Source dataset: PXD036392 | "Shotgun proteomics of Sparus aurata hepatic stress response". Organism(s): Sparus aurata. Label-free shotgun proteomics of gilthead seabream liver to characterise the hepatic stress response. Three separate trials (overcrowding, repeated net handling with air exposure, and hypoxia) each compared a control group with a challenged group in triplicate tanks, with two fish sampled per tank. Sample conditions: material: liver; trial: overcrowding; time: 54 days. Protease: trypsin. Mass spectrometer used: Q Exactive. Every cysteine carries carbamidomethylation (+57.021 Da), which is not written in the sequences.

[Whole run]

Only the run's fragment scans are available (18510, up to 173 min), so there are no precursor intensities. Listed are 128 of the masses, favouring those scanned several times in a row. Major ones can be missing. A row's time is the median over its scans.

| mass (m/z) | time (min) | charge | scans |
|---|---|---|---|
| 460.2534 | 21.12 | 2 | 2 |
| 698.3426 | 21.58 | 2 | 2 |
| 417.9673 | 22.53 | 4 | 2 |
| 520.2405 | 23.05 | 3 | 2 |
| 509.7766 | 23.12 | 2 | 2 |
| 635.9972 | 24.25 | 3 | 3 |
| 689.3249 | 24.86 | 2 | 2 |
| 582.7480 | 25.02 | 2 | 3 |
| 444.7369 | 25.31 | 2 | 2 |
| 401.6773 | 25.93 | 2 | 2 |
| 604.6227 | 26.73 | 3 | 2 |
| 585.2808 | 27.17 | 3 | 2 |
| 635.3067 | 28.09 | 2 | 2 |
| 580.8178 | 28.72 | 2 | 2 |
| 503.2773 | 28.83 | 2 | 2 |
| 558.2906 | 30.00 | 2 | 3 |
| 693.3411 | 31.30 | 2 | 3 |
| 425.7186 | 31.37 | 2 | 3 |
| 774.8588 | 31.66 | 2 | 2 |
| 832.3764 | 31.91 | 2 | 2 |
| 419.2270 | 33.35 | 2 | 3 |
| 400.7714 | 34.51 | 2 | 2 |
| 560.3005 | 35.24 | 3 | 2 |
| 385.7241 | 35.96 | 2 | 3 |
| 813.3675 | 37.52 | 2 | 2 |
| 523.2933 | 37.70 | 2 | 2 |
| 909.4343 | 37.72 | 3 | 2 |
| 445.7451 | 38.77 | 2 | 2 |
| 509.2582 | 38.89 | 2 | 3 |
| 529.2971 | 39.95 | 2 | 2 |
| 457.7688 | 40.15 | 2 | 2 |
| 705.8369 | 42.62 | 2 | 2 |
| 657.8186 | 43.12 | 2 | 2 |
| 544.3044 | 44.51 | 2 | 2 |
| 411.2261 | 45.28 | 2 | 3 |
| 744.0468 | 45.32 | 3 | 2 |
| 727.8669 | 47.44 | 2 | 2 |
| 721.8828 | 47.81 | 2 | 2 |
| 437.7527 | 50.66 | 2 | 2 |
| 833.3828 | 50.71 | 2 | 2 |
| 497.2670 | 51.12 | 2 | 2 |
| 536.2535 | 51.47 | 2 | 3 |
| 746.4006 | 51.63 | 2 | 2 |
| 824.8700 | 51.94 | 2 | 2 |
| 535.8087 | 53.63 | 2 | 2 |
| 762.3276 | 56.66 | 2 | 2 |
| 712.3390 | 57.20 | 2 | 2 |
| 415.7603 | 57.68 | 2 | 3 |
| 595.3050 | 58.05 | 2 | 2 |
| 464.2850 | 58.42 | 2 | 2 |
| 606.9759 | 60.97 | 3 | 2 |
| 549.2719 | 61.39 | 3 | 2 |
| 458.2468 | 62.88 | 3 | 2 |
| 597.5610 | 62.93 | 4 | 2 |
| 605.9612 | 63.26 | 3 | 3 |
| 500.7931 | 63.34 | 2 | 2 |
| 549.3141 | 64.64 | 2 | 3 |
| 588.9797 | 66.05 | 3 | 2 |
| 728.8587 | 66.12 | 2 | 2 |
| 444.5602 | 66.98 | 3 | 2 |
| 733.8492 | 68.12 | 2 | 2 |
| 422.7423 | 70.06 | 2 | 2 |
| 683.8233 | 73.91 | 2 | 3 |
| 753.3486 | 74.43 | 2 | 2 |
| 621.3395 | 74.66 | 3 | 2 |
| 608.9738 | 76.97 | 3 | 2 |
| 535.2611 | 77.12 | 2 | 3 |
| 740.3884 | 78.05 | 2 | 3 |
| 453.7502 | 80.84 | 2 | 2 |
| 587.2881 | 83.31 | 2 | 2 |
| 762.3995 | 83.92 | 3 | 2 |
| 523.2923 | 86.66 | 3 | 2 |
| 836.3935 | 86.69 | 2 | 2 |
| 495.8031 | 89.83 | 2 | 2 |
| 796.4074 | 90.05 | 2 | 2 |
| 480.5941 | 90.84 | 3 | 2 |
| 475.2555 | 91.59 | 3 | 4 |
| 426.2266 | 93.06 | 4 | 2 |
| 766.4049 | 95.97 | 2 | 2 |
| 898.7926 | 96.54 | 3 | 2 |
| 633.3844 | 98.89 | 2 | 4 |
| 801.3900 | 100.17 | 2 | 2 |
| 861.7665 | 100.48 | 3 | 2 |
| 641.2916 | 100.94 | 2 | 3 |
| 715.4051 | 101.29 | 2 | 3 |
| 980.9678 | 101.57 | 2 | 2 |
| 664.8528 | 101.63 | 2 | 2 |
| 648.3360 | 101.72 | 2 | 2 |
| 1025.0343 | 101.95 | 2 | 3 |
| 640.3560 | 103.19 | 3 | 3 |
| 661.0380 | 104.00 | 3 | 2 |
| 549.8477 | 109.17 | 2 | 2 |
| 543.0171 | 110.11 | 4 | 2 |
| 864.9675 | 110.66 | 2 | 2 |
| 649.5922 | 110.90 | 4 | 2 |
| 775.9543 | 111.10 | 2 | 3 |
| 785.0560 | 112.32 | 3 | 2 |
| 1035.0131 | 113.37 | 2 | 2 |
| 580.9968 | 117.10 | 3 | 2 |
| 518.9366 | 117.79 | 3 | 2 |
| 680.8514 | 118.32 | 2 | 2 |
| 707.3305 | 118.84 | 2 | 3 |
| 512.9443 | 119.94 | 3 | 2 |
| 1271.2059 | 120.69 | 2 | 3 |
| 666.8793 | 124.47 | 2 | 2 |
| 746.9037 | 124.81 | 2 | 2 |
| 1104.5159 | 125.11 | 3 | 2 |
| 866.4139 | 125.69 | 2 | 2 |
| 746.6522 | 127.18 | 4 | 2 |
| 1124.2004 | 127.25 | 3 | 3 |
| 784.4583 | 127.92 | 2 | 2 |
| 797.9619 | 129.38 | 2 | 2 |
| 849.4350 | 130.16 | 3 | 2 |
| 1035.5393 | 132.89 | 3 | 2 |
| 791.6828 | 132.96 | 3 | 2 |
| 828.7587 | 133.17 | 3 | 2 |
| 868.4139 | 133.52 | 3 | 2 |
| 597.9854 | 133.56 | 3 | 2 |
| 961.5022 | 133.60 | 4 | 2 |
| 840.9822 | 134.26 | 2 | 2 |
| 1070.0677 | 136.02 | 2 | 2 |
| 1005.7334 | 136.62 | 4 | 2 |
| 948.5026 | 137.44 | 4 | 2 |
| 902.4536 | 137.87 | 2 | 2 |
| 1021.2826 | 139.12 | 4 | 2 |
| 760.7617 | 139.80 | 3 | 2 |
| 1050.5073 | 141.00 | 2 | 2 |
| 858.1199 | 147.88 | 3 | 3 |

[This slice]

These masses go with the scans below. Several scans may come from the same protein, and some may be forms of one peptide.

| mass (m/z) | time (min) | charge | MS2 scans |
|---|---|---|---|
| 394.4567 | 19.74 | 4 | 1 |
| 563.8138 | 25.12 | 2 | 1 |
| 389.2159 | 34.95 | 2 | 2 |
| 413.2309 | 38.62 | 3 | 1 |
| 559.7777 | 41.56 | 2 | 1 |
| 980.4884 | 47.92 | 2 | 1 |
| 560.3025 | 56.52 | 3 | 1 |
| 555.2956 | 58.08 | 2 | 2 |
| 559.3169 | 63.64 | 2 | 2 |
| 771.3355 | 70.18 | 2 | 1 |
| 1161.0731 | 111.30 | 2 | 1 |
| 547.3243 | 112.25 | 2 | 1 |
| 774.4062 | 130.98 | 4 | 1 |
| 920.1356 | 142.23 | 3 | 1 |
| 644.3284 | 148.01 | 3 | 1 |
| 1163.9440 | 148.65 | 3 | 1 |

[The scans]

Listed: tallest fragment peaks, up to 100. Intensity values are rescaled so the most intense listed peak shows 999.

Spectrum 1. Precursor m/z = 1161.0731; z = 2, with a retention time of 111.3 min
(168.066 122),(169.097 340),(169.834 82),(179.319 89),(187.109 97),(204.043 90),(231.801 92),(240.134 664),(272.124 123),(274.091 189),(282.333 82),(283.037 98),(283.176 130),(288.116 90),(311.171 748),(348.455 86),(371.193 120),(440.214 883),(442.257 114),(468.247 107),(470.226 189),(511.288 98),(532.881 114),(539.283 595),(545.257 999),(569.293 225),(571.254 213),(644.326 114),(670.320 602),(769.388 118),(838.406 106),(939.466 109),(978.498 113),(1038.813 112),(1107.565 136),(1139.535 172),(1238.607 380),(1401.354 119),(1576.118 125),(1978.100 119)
Ion assignments: 545.257 is y6, 644.326 is y7 +V, 571.254 is b6, 670.320 is b7 +V, 838.406 is b9 +PA, 939.466 is b10 +T, 1139.535 is b12 +AE, 1238.607 is b13 +V, 288.116 is y3-H2O, 240.134 is int PAA, 272.124 is int AAE, 311.171 is int PAAA, 371.193 is int AAEV, 440.214 is int PAAAE, 470.226 is int PATAE, 539.283 is int PAAAEV, 569.293 is int PATAEV
Interpretation: MPAAAEVPATAEVPAAAEVPAAAES
Probability correct: 90%

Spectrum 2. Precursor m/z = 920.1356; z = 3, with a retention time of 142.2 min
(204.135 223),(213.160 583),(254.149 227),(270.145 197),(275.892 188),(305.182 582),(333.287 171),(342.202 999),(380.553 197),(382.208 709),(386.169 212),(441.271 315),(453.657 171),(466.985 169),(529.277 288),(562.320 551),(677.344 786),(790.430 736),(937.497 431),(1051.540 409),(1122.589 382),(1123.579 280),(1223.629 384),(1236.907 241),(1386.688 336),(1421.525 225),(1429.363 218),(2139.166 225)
Ion assignments: 204.135 is y2 +GK, 305.182 is y3 +T, 562.320 is y6 +GSI, 677.344 is y7 +D, 790.430 is y8 +L, 937.497 is y9 +F, 1051.540 is y10 +N, 1122.589 is y11 +A, 1223.629 is y12 +T, 1386.688 is y13 +Y, 213.160 is b2 +VL, 342.202 is b3 +E, 441.271 is b4 +V, 254.149 is int PGV, 382.208 is int QPGV, 529.277 is int PGVQF
Interpretation: VLEVSTSQPGVQFYTANFLDGSITGK
Probability correct: 99%

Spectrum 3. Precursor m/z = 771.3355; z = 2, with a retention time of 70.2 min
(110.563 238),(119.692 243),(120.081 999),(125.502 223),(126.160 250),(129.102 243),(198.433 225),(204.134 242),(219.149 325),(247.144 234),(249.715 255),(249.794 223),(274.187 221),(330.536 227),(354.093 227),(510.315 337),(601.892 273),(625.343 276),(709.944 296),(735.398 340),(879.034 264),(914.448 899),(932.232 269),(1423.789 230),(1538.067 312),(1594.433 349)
Ion assignments: 274.187 is y2 +VR, 510.315 is y4 +HV, 625.343 is y5 +D, 914.448 is y8 +GTM, 120.081 is imm F
Interpretation: DSFDYGTMDHVVR
Probability correct: 90%

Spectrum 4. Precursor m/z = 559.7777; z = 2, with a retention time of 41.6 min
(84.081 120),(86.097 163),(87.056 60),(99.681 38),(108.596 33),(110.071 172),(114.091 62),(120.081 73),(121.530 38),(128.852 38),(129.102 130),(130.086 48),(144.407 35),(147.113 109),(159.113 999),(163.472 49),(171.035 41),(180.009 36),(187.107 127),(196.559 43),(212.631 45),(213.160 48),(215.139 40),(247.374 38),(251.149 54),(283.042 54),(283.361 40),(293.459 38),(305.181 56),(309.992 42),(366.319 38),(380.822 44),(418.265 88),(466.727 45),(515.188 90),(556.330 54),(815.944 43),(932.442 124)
Ion assignments: 147.113 is y1 +K, 305.181 is y3 +GT, 418.265 is y4 +I, 932.442 is y8, 466.727 is y8²⁺, 187.107 is b2 +SV, 129.102 is y1-H2O, 130.086 is y1-NH3, 159.113 is a2, 251.149 is int HI, 515.188 is int DDFH, 84.081 is imm K-NH3, 86.097 is imm L/I, 110.071 is imm H, 120.081 is imm F
Interpretation: SVDDFHIGTK
Probability correct: 90%

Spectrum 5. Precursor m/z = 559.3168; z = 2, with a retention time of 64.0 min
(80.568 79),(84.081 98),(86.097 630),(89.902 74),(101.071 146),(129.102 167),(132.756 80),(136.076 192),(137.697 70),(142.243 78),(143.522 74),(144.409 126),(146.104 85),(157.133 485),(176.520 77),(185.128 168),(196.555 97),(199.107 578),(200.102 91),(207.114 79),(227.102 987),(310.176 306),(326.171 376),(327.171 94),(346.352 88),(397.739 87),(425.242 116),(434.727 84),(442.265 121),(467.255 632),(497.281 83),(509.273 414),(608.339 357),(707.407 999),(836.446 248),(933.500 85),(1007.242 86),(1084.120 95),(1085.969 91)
Ion assignments: 310.176 is y2 +YK, 509.273 is y4 +AQ, 608.339 is y5 +V, 707.407 is y6 +V, 836.446 is y7 +E, 933.500 is y8 +P, 467.255 is y8²⁺, 185.128 is b2 +AI, 129.102 is y1-H2O, 157.133 is a2, 199.107 is int PE-CO, 200.102 is int AQ, 227.102 is int PE, 326.171 is int PEV, 425.242 is int PEVV, 84.081 is imm K-NH3, 86.097 is imm L/I, 101.071 is imm Q, 136.076 is imm Y
Interpretation: AIPEVVAQYK
Probability correct: 99%

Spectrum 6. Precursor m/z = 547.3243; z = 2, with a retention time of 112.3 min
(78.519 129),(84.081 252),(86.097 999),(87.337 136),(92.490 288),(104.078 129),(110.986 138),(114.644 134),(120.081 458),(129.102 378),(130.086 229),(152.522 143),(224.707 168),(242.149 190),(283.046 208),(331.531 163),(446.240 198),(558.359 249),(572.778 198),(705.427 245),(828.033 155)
Ion assignments: 558.359 is y6, 705.427 is y7 +F, 242.149 is b3 +AAV, 129.102 is y1-H2O, 130.086 is y1-NH3, 84.081 is imm K-NH3, 86.097 is imm L/I, 120.081 is imm F
Interpretation: AAVFFGGLAIK
Probability correct: 90%

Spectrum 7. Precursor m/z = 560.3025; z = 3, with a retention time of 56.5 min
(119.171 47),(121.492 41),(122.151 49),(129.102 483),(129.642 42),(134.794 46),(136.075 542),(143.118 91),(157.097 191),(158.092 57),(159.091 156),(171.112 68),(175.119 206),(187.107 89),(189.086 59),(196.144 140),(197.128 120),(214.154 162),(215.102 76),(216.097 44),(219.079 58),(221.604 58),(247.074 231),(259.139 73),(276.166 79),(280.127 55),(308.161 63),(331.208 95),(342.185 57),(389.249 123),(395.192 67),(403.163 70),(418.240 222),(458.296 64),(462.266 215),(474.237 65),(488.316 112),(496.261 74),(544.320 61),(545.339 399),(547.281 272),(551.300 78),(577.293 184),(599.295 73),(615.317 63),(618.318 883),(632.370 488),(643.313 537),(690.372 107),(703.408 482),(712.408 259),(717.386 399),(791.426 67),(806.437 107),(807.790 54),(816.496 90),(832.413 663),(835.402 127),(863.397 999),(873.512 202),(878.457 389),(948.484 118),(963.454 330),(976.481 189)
Ion assignments: 175.119 is y1 +R, 276.166 is y2 +T, 389.249 is y3 +I, 488.316 is y4 +V, 545.339 is y5 +G, 632.370 is y6 +S, 703.408 is y7 +A, 816.496 is y8 +L, 873.512 is y9 +G, 342.185 is b3 +RAN, 643.313 is b6 +ATE, 863.397 is b8 +YG, 976.481 is b9 +L, 158.092 is y1-NH3, 259.139 is y2-NH3, 496.261 is b5-H2O, 615.317 is a6, 835.402 is a8, 948.484 is a9, 129.102 is int GV-CO, 143.118 is int GL-CO, 157.097 is int GV, 171.112 is int GL, 216.097 is int ASG, 136.075 is imm Y
Interpretation: RANATEYGLASGVITR
Probability correct: 99%

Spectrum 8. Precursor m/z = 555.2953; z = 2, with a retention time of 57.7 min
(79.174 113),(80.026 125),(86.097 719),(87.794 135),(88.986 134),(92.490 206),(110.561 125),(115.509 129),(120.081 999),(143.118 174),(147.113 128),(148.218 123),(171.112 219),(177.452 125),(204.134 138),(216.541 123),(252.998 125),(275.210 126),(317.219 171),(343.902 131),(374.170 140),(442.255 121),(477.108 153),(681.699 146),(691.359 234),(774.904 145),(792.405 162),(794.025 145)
Ion assignments: 147.113 is y1 +K, 204.134 is y2 +G, 317.219 is y3 +I, 691.359 is y7, 792.405 is y8 +T, 171.112 is b2 +LG, 143.118 is a2, 86.097 is imm L/I, 120.081 is imm F
Interpretation: LGFTGSTEIGK
Probability correct: 99%

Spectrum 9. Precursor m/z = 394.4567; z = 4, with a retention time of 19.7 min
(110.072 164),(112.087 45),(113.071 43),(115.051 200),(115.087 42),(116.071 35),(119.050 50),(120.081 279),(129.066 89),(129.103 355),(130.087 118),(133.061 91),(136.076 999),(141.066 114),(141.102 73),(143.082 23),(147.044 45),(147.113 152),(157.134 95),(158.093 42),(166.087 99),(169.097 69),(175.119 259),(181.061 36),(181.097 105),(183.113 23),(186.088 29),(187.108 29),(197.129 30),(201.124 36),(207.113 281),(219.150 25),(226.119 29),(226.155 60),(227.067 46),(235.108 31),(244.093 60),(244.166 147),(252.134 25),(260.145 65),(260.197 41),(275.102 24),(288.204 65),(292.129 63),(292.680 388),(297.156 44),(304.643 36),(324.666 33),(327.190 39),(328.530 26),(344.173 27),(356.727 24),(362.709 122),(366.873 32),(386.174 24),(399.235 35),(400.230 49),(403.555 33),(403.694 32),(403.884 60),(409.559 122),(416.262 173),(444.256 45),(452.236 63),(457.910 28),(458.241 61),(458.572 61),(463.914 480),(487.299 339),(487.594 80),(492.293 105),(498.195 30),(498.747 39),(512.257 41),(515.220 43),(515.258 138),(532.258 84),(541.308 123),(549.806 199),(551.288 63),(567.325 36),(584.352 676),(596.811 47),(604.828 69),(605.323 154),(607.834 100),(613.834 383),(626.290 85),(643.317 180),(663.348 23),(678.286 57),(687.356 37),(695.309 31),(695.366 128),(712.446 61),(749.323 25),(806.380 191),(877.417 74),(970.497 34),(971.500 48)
Ion assignments: 175.119 is y1 +R, 288.204 is y2 +I, 416.262 is y3 +Q, 487.299 is y4 +A, 584.352 is y5 +P, 292.680 is y5²⁺, 712.446 is y6 +K, 356.727 is y6²⁺, 492.293 is y8²⁺ +RD, 328.530 is y8³⁺, 549.806 is y9²⁺ +D, 366.873 is y9³⁺, 613.834 is y10²⁺ +Q, 409.559 is y10³⁺, 695.366 is y11²⁺ +Y, 463.914 is y11³⁺, 487.594 is y12³⁺ +A, 115.051 is b2 +GG, 186.088 is b3 +A, 399.235 is y3-NH3, 567.325 is y5-NH3, 604.828 is y10-H2O²⁺, 605.323 is y10-NH3²⁺, 158.093 is a3, 129.066 is int GA, 141.102 is int PA-CO, 169.097 is int PA, 207.113 is int AY-CO, 226.155 is int KP, 235.108 is int AY, 244.093 is int QD, 292.129 is int YQ, 297.156 is int PAQ, 400.230 is int RDK, 515.220 is int QDRD, 515.258 is int DRDK, 112.087 is imm R-NH3, 136.076 is imm Y
Interpretation: GGAYQDRDKPAQIR
Probability correct: 99%

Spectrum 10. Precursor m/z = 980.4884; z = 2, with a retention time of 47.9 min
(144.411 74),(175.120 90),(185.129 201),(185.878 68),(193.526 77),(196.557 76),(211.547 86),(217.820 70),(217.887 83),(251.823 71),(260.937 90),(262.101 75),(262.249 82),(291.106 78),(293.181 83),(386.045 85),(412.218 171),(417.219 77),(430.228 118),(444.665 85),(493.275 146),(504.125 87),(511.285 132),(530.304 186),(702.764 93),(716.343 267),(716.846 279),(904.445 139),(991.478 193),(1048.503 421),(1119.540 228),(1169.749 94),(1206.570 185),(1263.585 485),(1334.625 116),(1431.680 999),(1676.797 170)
Ion assignments: 175.120 is y1 +R, 417.219 is y3 +NQ, 530.304 is y4 +L, 904.445 is y8, 991.478 is y9 +S, 1048.503 is y10 +G, 1119.540 is y11 +A, 1206.570 is y12 +S, 1263.585 is y13 +G, 1334.625 is y14 +A, 1431.680 is y15 +P, 716.343 is y15²⁺, 1676.797 is y18 +TGS, 185.129 is b2 +LA, 511.285 is b6-H2O, 716.846 is y15²⁺ isotope
Interpretation: LAVTGSPAGSAGSGTTDLNQR
Probability correct: 99%

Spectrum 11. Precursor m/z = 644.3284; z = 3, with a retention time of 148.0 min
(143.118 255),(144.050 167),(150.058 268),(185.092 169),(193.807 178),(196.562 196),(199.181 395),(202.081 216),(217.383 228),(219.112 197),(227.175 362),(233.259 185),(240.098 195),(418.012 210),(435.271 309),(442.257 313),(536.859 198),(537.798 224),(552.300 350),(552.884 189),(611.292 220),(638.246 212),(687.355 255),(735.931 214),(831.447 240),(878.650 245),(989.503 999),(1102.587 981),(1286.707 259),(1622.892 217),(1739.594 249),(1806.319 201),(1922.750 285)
Ion assignments: 150.058 is y1 +M, 227.175 is b2 +LL, 435.271 is b4 +AH, 989.503 is b10, 1102.587 is b11 +L, 1286.707 is b13 +LA, 199.181 is a2, 185.092 is int PS, 202.081 is int SN, 219.112 is int AF
Interpretation: LLAHPSPDTGLLAFFSNM
Probability correct: 90%

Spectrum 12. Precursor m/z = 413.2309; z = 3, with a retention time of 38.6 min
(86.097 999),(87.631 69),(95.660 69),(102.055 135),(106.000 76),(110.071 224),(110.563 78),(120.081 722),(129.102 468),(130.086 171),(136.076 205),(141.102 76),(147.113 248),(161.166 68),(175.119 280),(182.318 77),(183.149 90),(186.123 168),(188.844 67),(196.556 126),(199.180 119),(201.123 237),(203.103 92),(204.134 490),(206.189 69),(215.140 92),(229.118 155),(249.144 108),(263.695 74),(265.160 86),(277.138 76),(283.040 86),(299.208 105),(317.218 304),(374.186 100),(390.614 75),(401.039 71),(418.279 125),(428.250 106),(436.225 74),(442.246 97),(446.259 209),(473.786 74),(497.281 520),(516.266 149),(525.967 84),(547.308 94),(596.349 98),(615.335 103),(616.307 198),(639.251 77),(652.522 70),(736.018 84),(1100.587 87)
Against scan 8, the neutral mass is about 128.09 Da heavier. Recurring here: that scan's y1, y2 and y3. Shifted by that mass: that scan's b2 to 299.208 (b3 here).
Ion assignments: 147.113 is y1 +K, 204.134 is y2 +G, 317.218 is y3 +I, 446.259 is y4 +E, 547.308 is y5 +T, 299.208 is b3 +KLG, 129.102 is y1-H2O, 130.086 is y1-NH3, 186.123 is y2-H2O, 428.250 is y4-H2O, 141.102 is b3-H2O²⁺, 265.160 is b5-H2O²⁺, 86.097 is imm L/I, 102.055 is imm E, 120.081 is imm F
Interpretation: KLGFTGSTEIGK
Probability correct: 99%

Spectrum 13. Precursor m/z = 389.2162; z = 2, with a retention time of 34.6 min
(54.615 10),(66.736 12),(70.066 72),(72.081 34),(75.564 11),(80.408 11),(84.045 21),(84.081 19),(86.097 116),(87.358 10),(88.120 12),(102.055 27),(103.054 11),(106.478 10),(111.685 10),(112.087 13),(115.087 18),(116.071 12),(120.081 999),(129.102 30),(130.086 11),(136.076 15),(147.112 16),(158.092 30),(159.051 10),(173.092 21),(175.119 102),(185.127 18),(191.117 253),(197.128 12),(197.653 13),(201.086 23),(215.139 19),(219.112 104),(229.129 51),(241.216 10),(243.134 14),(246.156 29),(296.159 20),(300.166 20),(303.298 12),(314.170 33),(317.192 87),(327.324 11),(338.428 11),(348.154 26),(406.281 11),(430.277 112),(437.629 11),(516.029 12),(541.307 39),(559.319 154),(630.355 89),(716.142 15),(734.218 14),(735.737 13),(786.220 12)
Ion assignments: 175.119 is y1 +R, 246.156 is y2 +A, 317.192 is y3 +A, 430.277 is y4 +L, 559.319 is y5 +E, 630.355 is y6 +A, 219.112 is b2 +FA, 348.154 is b3 +E, 158.092 is y1-NH3, 229.129 is y2-NH3, 300.166 is y3-NH3, 541.307 is y5-H2O, 191.117 is a2, 173.092 is int AE-CO, 185.127 is int LA, 201.086 is int AE, 215.139 is int EL-CO, 243.134 is int EL, 296.159 is int AEL-H2O, 314.170 is int AEL, 84.045 is imm E-H2O, 86.097 is imm L/I, 102.055 is imm E, 112.087 is imm R-NH3, 120.081 is imm F
Interpretation: FAELAAR
Probability correct: 99%

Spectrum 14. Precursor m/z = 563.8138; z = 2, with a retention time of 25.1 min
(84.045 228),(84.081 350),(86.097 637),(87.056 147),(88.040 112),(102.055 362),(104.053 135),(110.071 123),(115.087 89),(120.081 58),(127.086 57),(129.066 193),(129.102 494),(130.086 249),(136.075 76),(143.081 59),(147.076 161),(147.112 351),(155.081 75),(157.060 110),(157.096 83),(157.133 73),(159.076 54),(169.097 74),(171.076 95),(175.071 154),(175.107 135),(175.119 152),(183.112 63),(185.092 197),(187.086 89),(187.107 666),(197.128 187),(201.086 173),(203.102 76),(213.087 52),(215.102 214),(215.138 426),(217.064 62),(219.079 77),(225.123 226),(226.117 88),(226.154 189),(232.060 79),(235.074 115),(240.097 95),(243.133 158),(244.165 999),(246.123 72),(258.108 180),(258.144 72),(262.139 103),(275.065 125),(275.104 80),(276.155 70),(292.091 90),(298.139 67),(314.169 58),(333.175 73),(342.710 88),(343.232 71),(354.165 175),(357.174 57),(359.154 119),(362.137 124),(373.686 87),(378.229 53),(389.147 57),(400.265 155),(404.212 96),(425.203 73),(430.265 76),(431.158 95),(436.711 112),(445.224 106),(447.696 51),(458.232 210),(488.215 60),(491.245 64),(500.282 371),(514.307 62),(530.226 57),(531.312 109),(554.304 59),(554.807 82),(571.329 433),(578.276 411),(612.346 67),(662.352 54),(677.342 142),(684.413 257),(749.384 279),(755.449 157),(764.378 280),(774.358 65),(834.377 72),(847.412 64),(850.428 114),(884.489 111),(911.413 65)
Ion assignments: 175.119 is y1 +R, 400.265 is y3 +PK, 514.307 is y4 +N, 571.329 is y5 +G, 684.413 is y6 +L, 342.710 is y6²⁺, 755.449 is y7 +A, 378.229 is y7²⁺, 884.489 is y8 +E, 243.133 is b2 +EL, 554.304 is y5-NH3, 225.123 is b2-H2O, 354.165 is b3-H2O, 425.203 is b4-H2O, 102.055 is a1, 215.138 is a2, 554.807 is prec-H2O²⁺, 314.169 is int LEA, 84.045 is imm E-H2O, 84.081 is imm K-NH3, 86.097 is imm L/I, 87.056 is imm N
Interpretation: ELEALGNPKR
Probability correct: 99%

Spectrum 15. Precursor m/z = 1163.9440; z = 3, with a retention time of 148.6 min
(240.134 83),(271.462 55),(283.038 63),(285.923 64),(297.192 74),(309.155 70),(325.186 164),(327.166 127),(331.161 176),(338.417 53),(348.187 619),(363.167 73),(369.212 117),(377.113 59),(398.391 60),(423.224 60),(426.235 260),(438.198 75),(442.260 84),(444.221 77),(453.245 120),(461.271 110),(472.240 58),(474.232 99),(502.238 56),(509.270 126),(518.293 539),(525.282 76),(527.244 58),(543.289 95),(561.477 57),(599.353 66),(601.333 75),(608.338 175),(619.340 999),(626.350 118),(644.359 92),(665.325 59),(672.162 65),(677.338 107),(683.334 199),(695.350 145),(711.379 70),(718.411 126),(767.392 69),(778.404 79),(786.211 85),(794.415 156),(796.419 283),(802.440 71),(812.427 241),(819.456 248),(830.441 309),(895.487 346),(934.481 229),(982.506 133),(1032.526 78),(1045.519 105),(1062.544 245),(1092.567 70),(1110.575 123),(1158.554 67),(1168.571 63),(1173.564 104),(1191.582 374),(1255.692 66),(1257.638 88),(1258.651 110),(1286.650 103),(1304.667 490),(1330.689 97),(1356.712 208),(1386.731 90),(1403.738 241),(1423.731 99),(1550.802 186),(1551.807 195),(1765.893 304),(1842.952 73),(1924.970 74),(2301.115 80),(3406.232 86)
Ion assignments: 348.187 is y3 +NSK, 461.271 is y4 +I, 518.293 is y5 +G, 619.340 is y6 +T, 718.411 is y7 +V, 819.456 is y8 +T, 934.481 is y9 +D, 1062.544 is y10 +Q, 1191.582 is y11 +E, 1304.667 is y12 +L, 1403.738 is y13 +V, 1550.802 is y14 +F, 1765.893 is y16 +SQ, 1330.689 is y25²⁺, 1423.731 is y26²⁺ +W, 644.359 is b7, 830.441 is b8 +W, 331.161 is y3-NH3, 601.333 is y6-H2O, 1045.519 is y10-NH3, 1173.564 is y11-H2O, 1286.650 is y12-H2O, 767.392 is y14-NH3²⁺, 240.134 is b3-H2O, 327.166 is b4-H2O, 426.235 is b5-H2O, 626.350 is b7-H2O, 812.427 is b8-H2O, 802.440 is a8, 325.186 is int PGAV, 363.167 is int SQF, 453.245 is int PGAVQ, 472.240 is int QTEL, 1551.807 is y14 isotope
Interpretation: GVTSVSLWPGAVQTELVSQFVLEQDTVTGINSK
Probability correct: 90%

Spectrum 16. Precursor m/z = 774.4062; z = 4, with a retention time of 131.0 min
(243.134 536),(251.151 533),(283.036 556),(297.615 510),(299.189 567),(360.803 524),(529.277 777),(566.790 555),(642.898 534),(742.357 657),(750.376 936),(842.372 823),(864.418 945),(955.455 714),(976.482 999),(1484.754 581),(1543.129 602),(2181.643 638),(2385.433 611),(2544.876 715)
Ion assignments: 842.372 is y9, 955.455 is y10 +I, 251.151 is b2 +HI, 750.376 is b7, 864.418 is b8 +N, 529.277 is int PAFNV
Interpretation: HIADLAENPEVILPVPAFNVIN[Deamidated]GGSHAGNK
Probability correct: 45%
Competing matches: HIADLAENPEVILPVPAFNVINGGSHAGN[Deamidated]K (5%); another sequence or form (50%)
The fragments leave the site open.

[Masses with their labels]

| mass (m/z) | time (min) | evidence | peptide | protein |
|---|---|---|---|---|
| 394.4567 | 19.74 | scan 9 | GGAYQDRDKPAQIR | CCT4 |
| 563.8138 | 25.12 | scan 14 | ELEALGNPKR | ISOC2 |
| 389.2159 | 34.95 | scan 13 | FAELAAR | ALDH1L1 |
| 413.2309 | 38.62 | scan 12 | KLGFTGSTEIGK | ALDH1L1 |
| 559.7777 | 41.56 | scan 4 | SVDDFHIGTK | DPYS |
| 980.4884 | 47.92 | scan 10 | LAVTGSPAGSAGSGTTDLNQR | GLRX3 |
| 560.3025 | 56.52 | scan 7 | RANATEYGLASGVITR | ALDH1L1 |
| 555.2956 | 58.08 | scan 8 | LGFTGSTEIGK | ALDH1L1 |
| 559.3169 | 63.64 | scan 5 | AIPEVVAQYK | ALDH1L1 |
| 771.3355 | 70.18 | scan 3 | DSFDYGTMDHVVR | NNT |
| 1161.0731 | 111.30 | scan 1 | MPAAAEVPATAEVPAAAEVPAAAES | Saxitoxin and tetrodotoxin-binding protein 1-like (A0A671UWA6) |
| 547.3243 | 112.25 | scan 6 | AAVFFGGLAIK | DDX39A |
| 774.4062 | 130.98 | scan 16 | HIADLAENPEVILPVPAFNVIN[Deamidated]GGSHAGNK (only a guess) | eno1b, if the peptide is right |
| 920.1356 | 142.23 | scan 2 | VLEVSTSQPGVQFYTANFLDGSITGK | GALM |
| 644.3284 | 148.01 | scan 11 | LLAHPSPDTGLLAFFSNM | ISOC2 |
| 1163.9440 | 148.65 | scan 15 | GVTSVSLWPGAVQTELVSQFVLEQDTVTGINSK | DHRS1 |

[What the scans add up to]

- Scans 5, 7, 8, 12 and 13: 5 peptides of Aldehyde dehydrogenase 1 family member L1 (ALDH1L1, A0A671UEE5). These scans cover residues 85-94, 657-663, 693-704 and 874-889 of its 950 residues.
- Scans 11 and 14: 2 peptides of Isochorismatase domain containing 2 (ISOC2, A0A671W7Y1). These scans cover residues 91-100 and 180-197 of its 197 residues.